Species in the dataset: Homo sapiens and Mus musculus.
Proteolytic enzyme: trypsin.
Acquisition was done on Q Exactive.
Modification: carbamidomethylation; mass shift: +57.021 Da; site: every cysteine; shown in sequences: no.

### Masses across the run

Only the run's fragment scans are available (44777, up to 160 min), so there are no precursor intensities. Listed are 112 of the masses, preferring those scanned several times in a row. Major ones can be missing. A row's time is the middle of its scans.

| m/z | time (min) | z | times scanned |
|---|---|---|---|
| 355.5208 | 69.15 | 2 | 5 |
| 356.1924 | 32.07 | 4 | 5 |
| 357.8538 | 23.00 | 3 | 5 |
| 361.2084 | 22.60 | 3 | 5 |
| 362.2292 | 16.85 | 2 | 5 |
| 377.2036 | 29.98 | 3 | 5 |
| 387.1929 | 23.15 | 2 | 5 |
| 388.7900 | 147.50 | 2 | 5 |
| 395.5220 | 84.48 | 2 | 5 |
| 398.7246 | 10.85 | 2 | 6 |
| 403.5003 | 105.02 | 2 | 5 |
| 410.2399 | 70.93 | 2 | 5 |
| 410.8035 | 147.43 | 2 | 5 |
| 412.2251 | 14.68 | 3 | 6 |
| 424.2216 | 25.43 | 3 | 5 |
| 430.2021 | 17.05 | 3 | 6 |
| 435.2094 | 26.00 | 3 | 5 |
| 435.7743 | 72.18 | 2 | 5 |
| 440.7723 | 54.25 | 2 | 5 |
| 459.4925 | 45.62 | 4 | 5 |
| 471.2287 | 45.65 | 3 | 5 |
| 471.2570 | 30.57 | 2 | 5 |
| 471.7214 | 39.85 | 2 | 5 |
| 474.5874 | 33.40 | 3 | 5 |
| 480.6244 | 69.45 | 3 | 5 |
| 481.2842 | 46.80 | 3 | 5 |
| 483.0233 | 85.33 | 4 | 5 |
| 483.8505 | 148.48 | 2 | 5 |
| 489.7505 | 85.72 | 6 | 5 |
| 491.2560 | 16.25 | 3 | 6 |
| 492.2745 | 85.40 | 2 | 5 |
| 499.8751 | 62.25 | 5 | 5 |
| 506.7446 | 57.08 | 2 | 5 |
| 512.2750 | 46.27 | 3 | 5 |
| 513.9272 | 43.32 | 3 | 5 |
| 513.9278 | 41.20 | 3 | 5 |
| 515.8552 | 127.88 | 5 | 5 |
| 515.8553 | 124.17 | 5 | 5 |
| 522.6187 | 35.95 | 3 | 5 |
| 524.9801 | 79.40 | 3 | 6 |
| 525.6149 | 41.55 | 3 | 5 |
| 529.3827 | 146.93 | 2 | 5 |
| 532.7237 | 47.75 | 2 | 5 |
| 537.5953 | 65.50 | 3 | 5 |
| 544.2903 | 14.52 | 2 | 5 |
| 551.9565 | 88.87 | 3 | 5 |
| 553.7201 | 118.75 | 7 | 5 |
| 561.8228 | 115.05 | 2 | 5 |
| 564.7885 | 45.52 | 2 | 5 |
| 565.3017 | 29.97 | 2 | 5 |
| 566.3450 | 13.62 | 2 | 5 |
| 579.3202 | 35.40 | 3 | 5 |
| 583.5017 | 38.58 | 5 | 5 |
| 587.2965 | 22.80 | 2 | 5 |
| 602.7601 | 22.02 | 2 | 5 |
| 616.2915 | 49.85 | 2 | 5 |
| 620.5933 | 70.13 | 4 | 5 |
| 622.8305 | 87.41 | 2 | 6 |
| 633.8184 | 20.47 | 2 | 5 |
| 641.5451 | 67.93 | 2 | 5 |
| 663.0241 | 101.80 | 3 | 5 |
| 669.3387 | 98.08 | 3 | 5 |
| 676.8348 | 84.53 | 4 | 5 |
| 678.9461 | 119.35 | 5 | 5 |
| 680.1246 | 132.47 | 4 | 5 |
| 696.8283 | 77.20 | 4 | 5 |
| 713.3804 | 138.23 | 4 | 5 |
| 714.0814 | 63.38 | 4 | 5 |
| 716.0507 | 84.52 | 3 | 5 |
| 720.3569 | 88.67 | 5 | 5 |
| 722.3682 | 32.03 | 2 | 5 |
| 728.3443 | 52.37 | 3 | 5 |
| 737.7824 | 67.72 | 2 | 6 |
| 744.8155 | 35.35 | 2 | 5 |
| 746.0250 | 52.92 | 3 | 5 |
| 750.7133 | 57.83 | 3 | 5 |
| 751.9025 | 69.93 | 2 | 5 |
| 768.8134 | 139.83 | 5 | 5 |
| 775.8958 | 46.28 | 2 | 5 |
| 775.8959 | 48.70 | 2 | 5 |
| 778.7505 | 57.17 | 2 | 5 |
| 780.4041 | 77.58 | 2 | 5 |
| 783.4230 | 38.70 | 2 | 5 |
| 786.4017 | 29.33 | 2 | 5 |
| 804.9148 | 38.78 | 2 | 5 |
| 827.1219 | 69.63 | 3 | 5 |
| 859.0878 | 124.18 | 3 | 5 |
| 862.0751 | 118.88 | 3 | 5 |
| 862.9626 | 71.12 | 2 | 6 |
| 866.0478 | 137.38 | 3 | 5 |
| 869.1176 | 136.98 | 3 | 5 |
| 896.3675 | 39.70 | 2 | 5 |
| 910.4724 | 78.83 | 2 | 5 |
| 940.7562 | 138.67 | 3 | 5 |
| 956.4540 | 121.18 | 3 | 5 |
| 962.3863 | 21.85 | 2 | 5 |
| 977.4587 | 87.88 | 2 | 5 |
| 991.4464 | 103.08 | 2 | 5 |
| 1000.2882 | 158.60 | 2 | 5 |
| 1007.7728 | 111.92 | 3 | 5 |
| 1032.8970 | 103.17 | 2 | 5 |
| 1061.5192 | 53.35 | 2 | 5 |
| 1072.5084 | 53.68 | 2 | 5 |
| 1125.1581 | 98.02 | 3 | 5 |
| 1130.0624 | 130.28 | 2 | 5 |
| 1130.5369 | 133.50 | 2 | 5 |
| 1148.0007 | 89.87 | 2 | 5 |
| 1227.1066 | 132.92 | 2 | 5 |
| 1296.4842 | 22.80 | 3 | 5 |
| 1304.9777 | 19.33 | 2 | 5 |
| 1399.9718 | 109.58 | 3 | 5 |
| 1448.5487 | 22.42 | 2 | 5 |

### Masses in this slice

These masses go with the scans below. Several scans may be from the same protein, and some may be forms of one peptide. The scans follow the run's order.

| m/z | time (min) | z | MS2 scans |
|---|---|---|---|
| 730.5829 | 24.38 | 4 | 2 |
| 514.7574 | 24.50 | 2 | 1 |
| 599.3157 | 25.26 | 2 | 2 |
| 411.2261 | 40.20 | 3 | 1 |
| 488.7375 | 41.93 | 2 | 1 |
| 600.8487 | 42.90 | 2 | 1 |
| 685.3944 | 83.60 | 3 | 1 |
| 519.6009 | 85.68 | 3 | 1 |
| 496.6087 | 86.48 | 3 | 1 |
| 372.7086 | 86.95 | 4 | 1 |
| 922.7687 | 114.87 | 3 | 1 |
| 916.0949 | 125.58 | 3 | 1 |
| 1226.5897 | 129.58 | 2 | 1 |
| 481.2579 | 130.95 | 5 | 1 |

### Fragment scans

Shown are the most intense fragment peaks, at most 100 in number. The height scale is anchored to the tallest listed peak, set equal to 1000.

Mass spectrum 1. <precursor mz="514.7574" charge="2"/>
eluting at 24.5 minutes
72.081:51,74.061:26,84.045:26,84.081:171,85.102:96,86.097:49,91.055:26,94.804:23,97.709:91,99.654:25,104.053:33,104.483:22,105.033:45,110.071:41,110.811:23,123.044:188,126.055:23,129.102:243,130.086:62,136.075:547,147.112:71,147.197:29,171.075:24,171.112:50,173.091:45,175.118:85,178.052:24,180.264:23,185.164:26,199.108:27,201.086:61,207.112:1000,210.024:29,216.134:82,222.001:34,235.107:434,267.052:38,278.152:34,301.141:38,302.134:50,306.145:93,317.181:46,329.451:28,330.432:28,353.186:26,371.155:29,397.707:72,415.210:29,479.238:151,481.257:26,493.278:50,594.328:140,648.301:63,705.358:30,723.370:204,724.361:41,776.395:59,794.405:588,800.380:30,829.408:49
Likeliest peptide: AYAETSKMK (very strong, 99%)
Protein: Melanoma-associated antigen B2 (MAGEB2, O15479, Homo sapiens)
Annotation:
  74.061 imm. T
  84.045 imm. E-H2O
  84.081 imm. K-NH3
  104.053 imm. M
  129.102 y1-H2O+
  130.086 y1-NH3+
  136.075 imm. Y
  147.112 y1+
  173.091 AE-CO internal
  201.086 AE internal
  207.112 a2+
  216.134 SK internal
  235.107 b2+
  278.152 y2+
  302.134 AET internal
  306.145 b3+
  317.181 TSK internal
  353.186 y6-H2O++
  397.707 y7++
  479.238 y8++
  493.278 y4+
  594.328 y5+
  705.358 y6-H2O+
  723.370 y6+
  776.395 y7-H2O+
  794.405 y7+

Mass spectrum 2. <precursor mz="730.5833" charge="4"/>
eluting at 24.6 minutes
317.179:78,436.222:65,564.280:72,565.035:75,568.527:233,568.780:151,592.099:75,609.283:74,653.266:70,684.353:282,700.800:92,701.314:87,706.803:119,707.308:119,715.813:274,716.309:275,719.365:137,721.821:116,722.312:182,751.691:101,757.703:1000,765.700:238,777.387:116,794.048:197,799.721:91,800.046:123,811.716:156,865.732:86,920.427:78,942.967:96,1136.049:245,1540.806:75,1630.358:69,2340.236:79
Likeliest peptide: no peptide assigned

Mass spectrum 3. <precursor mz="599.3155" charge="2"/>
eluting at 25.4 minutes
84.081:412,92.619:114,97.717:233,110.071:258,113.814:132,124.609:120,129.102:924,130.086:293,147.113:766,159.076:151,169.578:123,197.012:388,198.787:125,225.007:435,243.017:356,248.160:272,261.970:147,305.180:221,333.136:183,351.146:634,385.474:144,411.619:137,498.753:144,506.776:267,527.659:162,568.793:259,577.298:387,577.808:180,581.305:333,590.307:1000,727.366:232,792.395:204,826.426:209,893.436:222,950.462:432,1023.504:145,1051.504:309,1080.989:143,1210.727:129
Likeliest peptide: TGGRVYGTTGTK (very strong, 99%)
Protein: Pre-mRNA 3'-end-processing factor FIP1 (FIP1L1, Q6UN15, Homo sapiens)
Annotation:
  84.081 imm. K-NH3
  129.102 y1-H2O+
  130.086 y1-NH3+
  147.113 y1+
  159.076 b2+
  248.160 y2+
  305.180 y3+
  590.307 prec-H2O++
  727.366 y7+
  792.395 b8+
  826.426 y8+
  893.436 b9+
  950.462 b10+
  1051.504 b11+

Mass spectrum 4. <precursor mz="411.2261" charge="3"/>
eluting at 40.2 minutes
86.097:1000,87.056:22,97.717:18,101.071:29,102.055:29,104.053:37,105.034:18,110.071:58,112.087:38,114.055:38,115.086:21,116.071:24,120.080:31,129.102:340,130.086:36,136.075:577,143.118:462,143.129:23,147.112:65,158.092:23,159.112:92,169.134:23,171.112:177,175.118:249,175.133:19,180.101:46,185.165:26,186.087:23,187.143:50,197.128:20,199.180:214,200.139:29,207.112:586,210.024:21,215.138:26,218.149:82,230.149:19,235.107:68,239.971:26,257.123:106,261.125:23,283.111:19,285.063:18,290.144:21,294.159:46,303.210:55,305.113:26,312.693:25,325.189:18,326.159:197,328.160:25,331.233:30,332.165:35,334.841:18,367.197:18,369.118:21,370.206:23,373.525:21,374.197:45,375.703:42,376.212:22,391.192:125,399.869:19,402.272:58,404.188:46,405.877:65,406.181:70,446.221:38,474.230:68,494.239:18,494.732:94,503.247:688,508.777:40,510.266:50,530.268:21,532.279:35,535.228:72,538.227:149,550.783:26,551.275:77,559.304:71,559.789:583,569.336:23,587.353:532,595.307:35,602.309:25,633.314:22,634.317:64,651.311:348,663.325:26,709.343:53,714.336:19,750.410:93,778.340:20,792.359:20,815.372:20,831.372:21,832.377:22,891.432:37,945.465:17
Likeliest peptide: LIGREMKNDR (very strong, 99%)
Protein: Zinc finger CCHC domain-containing protein 17 (ZCCHC17, Q9NP64, Homo sapiens)
Annotation:
  86.097 imm. L/I
  87.056 imm. N
  102.055 imm. E
  104.053 imm. M
  112.087 imm. R-NH3
  158.092 y1-NH3+
  175.118 y1+
  199.180 a2+
  290.144 y2+
  332.165 y5++
  373.525 y9+++
  404.188 y3+
  494.239 y8-H2O++
  494.732 y8-NH3++
  503.247 y8++
  532.279 y4+
  550.783 y9-H2O++
  551.275 y9-NH3++
  559.789 y9++
  569.336 b5+
  663.325 y5+
  792.359 y6+

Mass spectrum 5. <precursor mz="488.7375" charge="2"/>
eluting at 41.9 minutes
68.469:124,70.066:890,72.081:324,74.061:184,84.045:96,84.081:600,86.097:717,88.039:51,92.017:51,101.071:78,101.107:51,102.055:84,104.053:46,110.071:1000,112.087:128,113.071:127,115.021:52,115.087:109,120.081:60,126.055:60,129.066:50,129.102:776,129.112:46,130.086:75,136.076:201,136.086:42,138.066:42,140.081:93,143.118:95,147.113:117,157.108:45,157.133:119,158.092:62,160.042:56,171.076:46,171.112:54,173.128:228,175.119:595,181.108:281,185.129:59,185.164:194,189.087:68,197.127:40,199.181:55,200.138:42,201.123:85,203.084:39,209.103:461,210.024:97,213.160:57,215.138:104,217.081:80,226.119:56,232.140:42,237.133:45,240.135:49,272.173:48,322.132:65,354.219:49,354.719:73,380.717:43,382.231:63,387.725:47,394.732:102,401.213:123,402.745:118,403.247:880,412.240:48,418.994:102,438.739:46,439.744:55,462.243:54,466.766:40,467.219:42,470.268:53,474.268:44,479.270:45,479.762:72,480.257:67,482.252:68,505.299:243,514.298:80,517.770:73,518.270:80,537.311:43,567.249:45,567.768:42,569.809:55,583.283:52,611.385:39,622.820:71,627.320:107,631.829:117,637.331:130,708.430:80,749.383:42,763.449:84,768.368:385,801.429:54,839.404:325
Likeliest peptide: HAMAVYER (very strong, 99%)
Protein: Pre-mRNA-splicing factor SYF1 (XAB2, Q9HCS7, Homo sapiens)
Annotation:
  72.081 imm. V
  84.045 imm. E-H2O
  102.055 imm. E
  104.053 imm. M
  110.071 imm. H
  112.087 imm. R-NH3
  129.112 imm. R
  136.076 imm. Y
  157.108 y1-H2O+
  158.092 y1-NH3+
  175.119 y1+
  181.108 a2+
  209.103 b2+
  322.132 b3-H2O+
  467.219 y3+
  637.331 y5+
  768.368 y6+
  839.404 y7+

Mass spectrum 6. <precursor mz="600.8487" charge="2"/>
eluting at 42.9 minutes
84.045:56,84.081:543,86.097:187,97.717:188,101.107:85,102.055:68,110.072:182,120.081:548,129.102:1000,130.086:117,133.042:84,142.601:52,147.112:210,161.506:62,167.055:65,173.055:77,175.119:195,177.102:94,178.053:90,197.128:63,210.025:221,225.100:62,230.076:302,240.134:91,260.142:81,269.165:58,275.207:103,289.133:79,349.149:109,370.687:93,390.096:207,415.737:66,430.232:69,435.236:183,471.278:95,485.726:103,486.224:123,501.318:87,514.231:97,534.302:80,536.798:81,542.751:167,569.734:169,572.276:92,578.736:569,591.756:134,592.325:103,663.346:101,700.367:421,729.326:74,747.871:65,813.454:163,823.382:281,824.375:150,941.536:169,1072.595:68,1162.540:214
Likeliest peptide: KMKLPGRENK (very strong, 99%)
Protein: Large ribosomal subunit protein eL18 (RPL18, Q07020, Homo sapiens)
Annotation:
  84.045 imm. E-H2O
  84.081 imm. K-NH3
  86.097 imm. L/I
  101.107 a1+
  102.055 imm. E
  129.102 y1-H2O+
  130.086 y1-NH3+
  147.112 y1+
  260.142 b2+
  471.278 y8++
  501.318 b4+
  536.798 y9++
  700.367 y6+
  813.454 y7+
  1072.595 y9+

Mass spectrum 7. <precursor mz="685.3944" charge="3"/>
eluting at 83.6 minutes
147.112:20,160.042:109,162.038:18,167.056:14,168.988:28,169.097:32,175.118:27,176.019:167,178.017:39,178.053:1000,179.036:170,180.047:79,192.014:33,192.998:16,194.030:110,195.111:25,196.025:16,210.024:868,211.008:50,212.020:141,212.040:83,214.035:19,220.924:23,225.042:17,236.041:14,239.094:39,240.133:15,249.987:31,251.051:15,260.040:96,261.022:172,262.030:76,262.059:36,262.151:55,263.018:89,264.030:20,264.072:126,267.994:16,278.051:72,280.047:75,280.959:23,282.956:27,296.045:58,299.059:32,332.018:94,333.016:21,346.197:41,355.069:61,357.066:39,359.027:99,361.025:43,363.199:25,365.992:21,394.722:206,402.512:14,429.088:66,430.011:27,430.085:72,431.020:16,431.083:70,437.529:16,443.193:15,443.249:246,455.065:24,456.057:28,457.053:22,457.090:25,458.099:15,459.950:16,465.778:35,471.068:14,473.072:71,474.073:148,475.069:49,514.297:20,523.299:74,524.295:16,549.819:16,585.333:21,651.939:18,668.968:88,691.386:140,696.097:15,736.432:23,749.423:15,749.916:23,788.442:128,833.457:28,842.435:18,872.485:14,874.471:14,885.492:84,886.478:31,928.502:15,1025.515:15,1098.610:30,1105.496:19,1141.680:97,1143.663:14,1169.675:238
Likeliest peptide: AAVGPARLPPPAAPPPAPPPGR (strong, 90%)
Protein: FMR1 autosomal homolog 2 (Fxr2, A0A991EKZ2, Mus musculus)
Annotation:
  175.118 y1+
  262.151 y5++
  346.197 y7++
  394.722 y8++
  443.249 y9++
  465.778 b10++
  523.299 y5+
  549.819 b12++
  691.386 y7+
  788.442 y8+
  885.492 y9+
  1141.680 a13+
  1169.675 b13+

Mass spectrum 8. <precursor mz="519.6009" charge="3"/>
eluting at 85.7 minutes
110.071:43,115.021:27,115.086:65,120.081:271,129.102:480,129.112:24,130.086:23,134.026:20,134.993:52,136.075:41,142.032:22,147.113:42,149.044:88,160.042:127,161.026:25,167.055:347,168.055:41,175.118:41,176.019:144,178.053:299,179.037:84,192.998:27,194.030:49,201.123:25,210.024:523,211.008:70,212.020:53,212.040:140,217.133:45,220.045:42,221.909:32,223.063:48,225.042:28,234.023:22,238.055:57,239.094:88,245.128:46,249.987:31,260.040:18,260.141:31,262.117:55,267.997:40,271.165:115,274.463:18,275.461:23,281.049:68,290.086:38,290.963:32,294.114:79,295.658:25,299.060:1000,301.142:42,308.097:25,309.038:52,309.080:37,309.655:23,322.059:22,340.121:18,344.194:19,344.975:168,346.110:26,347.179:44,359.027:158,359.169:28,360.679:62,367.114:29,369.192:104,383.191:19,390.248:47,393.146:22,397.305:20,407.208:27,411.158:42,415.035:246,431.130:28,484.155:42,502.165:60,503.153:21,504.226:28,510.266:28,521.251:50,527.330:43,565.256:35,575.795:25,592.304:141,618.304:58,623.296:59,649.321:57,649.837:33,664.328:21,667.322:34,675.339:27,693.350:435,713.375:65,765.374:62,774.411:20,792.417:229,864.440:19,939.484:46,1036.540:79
Likeliest peptide: MKFNPFVTSDRSK (very strong, 99%)
Protein: Large ribosomal subunit protein uL24 (RPL26, P61254, Homo sapiens) (or a close relative)
Annotation:
  120.081 imm. F
  129.102 y1-H2O+
  129.112 imm. R
  130.086 y1-NH3+
  147.113 y1+
  260.141 b2+
  301.142 b5-NH3++
  309.655 b5++
  344.194 PFV internal
  347.179 y6++
  359.169 FNP internal
  383.191 b6++
  390.248 y3+
  407.208 b3+
  504.226 b4-NH3+
  521.251 b4+
  575.795 y10++
  592.304 y5+
  618.304 b5+
  649.321 y11++
  675.339 y6-H2O+
  693.350 y6+
  713.375 y12++
  765.374 b6+
  774.411 y7-H2O+
  792.417 y7+
  864.440 b7+
  939.484 y8+
  1036.540 y9+

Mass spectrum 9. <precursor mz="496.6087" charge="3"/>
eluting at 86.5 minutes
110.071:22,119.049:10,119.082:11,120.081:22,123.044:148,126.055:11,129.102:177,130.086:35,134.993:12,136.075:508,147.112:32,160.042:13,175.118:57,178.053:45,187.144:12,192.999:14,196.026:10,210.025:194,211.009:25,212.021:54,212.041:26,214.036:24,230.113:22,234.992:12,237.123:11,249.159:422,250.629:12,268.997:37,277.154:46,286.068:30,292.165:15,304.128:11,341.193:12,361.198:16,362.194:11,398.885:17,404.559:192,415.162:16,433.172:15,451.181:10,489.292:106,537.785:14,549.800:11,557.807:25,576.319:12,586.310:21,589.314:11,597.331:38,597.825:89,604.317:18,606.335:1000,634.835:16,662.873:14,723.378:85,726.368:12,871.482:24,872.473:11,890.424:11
Likeliest peptide: YIPSRGPLDKWR (very strong, 99%)
Protein: Large ribosomal subunit protein uL16 (RPL10, P27635, Homo sapiens)
Annotation:
  136.075 imm. Y
  175.118 y1+
  249.159 a2+
  277.154 b2+
  341.193 PSR internal
  361.198 y2+
  404.559 y10+++
  489.292 y3+
  557.807 y9++
  586.310 y4-H2O+
  597.331 y10-H2O++
  597.825 y10-NH3++
  604.317 y4+
  606.335 y10++
  662.873 y11++
  871.482 y7+

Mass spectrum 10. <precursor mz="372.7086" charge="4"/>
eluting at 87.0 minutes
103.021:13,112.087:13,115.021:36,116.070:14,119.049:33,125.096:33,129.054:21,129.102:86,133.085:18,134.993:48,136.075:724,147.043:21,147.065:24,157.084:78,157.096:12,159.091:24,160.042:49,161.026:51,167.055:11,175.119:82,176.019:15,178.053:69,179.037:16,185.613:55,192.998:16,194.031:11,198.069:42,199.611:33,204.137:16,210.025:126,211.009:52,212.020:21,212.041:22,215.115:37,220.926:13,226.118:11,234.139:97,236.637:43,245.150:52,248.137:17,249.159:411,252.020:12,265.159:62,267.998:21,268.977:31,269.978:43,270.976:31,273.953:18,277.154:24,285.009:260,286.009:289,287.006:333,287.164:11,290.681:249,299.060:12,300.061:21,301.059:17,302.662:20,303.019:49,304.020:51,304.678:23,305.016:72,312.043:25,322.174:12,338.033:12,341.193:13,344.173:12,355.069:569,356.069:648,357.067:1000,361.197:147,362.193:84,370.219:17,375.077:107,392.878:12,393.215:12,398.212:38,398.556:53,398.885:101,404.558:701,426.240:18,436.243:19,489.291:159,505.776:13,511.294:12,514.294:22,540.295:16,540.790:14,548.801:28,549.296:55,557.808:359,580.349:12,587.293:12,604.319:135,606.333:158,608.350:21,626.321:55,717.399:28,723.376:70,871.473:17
Same neutral mass as scan 9, in a different charge state and at about the same time. Shared peaks include that scan's y1+, y2+, y3+, y4+, y7+, y9++, y10++ and y10+++.
Likeliest peptide: YIPSRGPLDKWR (very strong, 99%)
Protein: Large ribosomal subunit protein uL16 (RPL10, P27635, Homo sapiens)
Annotation:
  112.087 imm. R-NH3
  136.075 imm. Y
  159.091 imm. W
  175.119 y1+
  236.637 y3-NH3++
  245.150 y3++
  249.159 a2+
  277.154 b2+
  302.662 y4++
  341.193 PSR internal
  344.173 y2-NH3+
  361.197 y2+
  398.212 PSRG internal
  404.558 y10+++
  436.243 y7++
  489.291 y3+
  505.776 y8-NH3++
  514.294 y8++
  548.801 y9-H2O++
  549.296 y9-NH3++
  557.808 y9++
  587.293 y4-NH3+
  604.319 y4+
  606.333 y10++
  608.350 PSRGPL internal
  717.399 y5+
  871.473 y7+

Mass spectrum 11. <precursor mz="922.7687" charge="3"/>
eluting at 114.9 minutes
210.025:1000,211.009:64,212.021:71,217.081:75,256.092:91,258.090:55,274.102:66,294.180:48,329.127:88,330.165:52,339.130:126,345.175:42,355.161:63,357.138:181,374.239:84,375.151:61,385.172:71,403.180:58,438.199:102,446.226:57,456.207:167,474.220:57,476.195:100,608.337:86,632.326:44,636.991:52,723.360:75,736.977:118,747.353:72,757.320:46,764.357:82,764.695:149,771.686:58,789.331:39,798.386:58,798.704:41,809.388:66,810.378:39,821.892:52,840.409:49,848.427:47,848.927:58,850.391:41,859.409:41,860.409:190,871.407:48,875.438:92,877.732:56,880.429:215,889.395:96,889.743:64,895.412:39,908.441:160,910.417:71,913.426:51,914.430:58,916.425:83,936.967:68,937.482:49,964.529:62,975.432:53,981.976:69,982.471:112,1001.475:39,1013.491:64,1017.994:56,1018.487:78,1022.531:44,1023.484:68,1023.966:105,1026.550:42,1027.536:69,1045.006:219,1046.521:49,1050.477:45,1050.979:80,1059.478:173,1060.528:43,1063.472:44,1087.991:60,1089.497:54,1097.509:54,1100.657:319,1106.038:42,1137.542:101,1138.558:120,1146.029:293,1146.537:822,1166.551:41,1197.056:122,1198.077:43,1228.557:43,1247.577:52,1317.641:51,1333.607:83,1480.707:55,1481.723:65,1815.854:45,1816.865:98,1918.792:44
Likeliest peptide: VN[Deamidated]GTTPCAFPTHYEEALKDEEKAGV picked at isotope +2 (strong, 90%)
Protein: Melanoma-associated antigen B2 (MAGEB2, O15479, Homo sapiens)
Annotation:
  355.161 b4-H2O+
  374.239 y4+
  446.226 a5+
  456.207 b5-H2O+
  474.220 b5+
  632.326 y6+
  747.353 y7+
  809.388 y14++
  875.438 y8+
  908.441 y16++
  916.425 prec-NH3+++
  981.976 y17++
  982.471 y17++ isotope
  1097.509 y19++
  1137.542 y20-NH3++
  1146.029 y20++
  1146.537 y20++ isotope
  1317.641 y12+
  1480.707 y13+
  1481.723 y13+ isotope
  1815.854 y16+
  1816.865 y16+ isotope

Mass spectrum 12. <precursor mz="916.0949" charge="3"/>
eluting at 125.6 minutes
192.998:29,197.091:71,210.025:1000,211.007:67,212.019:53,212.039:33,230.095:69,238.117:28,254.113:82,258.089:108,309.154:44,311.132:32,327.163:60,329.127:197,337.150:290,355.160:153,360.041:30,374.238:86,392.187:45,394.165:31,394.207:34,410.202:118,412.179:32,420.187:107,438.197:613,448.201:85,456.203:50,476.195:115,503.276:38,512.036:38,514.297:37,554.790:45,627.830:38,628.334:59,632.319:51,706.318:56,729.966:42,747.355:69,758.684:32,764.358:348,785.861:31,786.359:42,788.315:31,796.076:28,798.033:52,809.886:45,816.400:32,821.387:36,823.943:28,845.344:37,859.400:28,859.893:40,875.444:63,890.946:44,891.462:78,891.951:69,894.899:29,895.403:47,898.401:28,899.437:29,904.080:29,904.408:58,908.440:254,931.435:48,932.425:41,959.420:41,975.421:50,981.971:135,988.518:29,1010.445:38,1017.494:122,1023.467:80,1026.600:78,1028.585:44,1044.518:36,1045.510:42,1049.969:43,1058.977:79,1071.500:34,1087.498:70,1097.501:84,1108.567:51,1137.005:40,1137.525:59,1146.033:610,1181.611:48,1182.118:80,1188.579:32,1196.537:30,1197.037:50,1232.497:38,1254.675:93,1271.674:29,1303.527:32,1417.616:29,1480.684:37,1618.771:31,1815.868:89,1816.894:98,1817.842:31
Likeliest peptide: VN[Ammonia-loss]GTTPCAFPTHYEEALKDEEKAGV (moderate, 70%)
Protein: Melanoma-associated antigen B2 (MAGEB2, O15479, Homo sapiens), if the peptide is right
Annotation:
  197.091 b2+
  254.113 b3+
  327.163 a4+
  329.127 PCA internal
  337.150 b4-H2O+
  355.160 b4+
  374.238 y4+
  438.197 b5-H2O+
  456.203 b5+
  476.195 PCAF internal
  503.276 y5+
  632.319 y6+
  706.318 b13-H2O++
  747.355 y7+
  875.444 y8+
  899.437 y16-H2O++
  908.440 y16++
  981.971 y17++
  988.518 y9+
  1010.445 b10-H2O+
  1017.494 y18++
  1097.501 y19++
  1137.525 y20-NH3++
  1146.033 y20++
  1196.537 y21++
  1197.037 y21++ isotope
  1815.868 y16+

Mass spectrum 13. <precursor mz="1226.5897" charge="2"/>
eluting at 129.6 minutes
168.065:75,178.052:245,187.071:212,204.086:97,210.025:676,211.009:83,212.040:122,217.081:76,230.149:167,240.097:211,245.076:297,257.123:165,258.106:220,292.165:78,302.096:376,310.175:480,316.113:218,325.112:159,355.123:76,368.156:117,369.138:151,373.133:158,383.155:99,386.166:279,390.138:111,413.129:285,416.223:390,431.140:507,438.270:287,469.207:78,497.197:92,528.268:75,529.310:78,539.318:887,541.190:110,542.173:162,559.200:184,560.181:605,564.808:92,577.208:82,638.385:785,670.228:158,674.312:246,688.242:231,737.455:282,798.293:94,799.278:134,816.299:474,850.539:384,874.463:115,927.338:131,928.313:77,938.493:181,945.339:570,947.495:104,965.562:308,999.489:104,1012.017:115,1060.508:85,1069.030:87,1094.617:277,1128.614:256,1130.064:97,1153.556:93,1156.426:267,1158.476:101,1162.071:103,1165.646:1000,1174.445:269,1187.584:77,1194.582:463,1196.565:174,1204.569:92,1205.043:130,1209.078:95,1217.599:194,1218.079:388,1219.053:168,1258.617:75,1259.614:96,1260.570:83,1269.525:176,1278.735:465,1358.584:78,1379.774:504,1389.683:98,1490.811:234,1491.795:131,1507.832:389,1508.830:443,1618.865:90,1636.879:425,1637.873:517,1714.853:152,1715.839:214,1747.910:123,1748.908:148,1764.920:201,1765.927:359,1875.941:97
Likeliest peptide: [Acetyl]-SGEDEQQEQTIAEDLVVTKYK (very strong, 99%)
Protein: Proliferation-associated protein 2G4 (PA2G4, Q9UQ80, Homo sapiens)
Annotation:
  187.071 b2+
  217.081 ED-CO internal
  230.149 TK internal
  240.097 EQ-H2O internal
  245.076 ED internal
  257.123 QQ internal
  258.106 EQ internal
  292.165 y2-H2O+
  302.096 GED internal
  310.175 y2+
  316.113 b3+
  355.123 DEQ-H2O internal
  368.156 EQQ-H2O internal
  373.133 DEQ internal
  386.166 EQQ internal
  413.129 b4-H2O+
  431.140 b4+
  438.270 y3+
  539.318 y4+
  542.173 b5-H2O+
  560.181 b5+
  638.385 y5+
  670.228 b6-H2O+
  688.242 b6+
  737.455 y6+
  798.293 b7-H2O+
  799.278 b7-NH3+
  816.299 b7+
  850.539 y7+
  874.463 y15-NH3++
  927.338 b8-H2O+
  928.313 b8-NH3+
  938.493 y16-NH3++
  945.339 b8+
  965.562 y8+
  1069.030 y18++
  1094.617 y9+
  1156.426 b10-H2O+
  1162.071 y20++
  1165.646 y10+
  1174.445 b10+
  1218.079 prec-NH3++
  1269.525 b11-H2O+
  1278.735 y11+
  1379.774 y12+
  1490.811 y13-NH3+
  1507.832 y13+
  1508.830 y13+ isotope
  1618.865 y14-H2O+
  1636.879 y14+
  1637.873 y14+ isotope
  1747.910 y15-NH3+
  1748.908 y15-NH3+ isotope
  1764.920 y15+
  1765.927 y15+ isotope

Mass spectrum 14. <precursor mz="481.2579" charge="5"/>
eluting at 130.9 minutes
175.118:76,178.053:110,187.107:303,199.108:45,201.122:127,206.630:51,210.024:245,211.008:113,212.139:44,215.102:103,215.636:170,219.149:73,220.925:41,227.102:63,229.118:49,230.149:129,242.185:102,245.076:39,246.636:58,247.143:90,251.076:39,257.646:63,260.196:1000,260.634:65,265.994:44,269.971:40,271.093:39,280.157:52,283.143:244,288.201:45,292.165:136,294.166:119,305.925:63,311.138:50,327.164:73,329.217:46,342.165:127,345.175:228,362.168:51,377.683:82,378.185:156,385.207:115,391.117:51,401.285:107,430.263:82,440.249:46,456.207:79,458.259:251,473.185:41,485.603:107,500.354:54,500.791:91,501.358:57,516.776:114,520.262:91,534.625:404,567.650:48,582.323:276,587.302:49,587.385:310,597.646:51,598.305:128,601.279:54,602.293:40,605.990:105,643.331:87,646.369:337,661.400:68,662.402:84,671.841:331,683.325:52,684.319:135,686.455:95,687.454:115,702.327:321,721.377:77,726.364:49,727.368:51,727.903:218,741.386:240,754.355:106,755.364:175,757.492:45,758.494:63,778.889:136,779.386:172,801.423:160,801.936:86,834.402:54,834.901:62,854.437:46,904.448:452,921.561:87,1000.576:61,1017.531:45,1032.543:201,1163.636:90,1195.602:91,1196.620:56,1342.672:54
Likeliest peptide: TKDIEDVFYKYGAIRDIDLK (very strong, 99%)
Protein: Serine/arginine-rich splicing factor 1 (SRSF1, Q07955, Homo sapiens)
Annotation:
  212.139 b2-H2O+
  230.149 b2+
  242.185 y2-H2O+
  260.196 y2+
  327.164 b3-H2O+
  345.175 b3+
  362.168 DVF internal
  430.263 a4+
  440.249 b4-H2O+
  458.259 b4+
  473.185 DIED internal
  485.603 y12+++
  500.791 y9++
  534.625 y13+++
  567.650 y14+++
  582.323 y10++
  587.302 b5+
  602.293 FYKY internal
  605.990 y15+++
  646.369 y11++
  684.319 b6-H2O+
  702.327 b6+
  727.903 y12++
  801.423 prec+++
  1000.576 y9+
  1163.636 y10+
Looks chimeric with: RHPEYAVSVLLR (3+, m/z 480.61): y1+ 175.118, y2+ 288.201, b2+ 294.166, y3+ 401.285, y4+ 500.354, b4+ 520.262, y5+ 587.385, b5+ 683.325, y6+ 686.455, b6+ 754.355, y7+ 757.492

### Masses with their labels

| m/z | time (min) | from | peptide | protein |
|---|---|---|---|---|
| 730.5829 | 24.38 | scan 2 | unknown | - |
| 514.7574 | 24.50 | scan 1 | AYAETSKMK | MAGEB2 |
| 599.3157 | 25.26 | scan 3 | TGGRVYGTTGTK | FIP1L1 |
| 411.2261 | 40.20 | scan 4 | LIGREMKNDR | ZCCHC17 |
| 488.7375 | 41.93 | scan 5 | HAMAVYER | XAB2 |
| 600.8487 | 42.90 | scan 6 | KMKLPGRENK | RPL18 |
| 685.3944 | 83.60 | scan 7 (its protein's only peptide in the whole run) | AAVGPARLPPPAAPPPAPPPGR | Fxr2 (rests on one peptide) |
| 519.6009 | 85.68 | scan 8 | MKFNPFVTSDRSK | RPL26 (or a close relative) |
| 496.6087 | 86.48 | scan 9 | YIPSRGPLDKWR | RPL10 |
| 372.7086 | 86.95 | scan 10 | YIPSRGPLDKWR | RPL10 |
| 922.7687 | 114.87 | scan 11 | VN[Deamidated]GTTPCAFPTHYEEALKDEEKAGV picked at isotope +2 | MAGEB2 |
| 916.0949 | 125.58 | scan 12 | VN[Ammonia-loss]GTTPCAFPTHYEEALKDEEKAGV (uncertain) | MAGEB2, if the peptide is right |
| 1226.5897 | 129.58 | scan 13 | [Acetyl]-SGEDEQQEQTIAEDLVVTKYK | PA2G4 |
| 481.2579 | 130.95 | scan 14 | TKDIEDVFYKYGAIRDIDLK | SRSF1 |

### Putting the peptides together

- Scans 1 and 11: 2 peptides of Melanoma-associated antigen B2 (MAGEB2, O15479, Homo sapiens). These scans cover residues 279-287 and 295-319 of its 319 residues. Scan 12 may belong here too.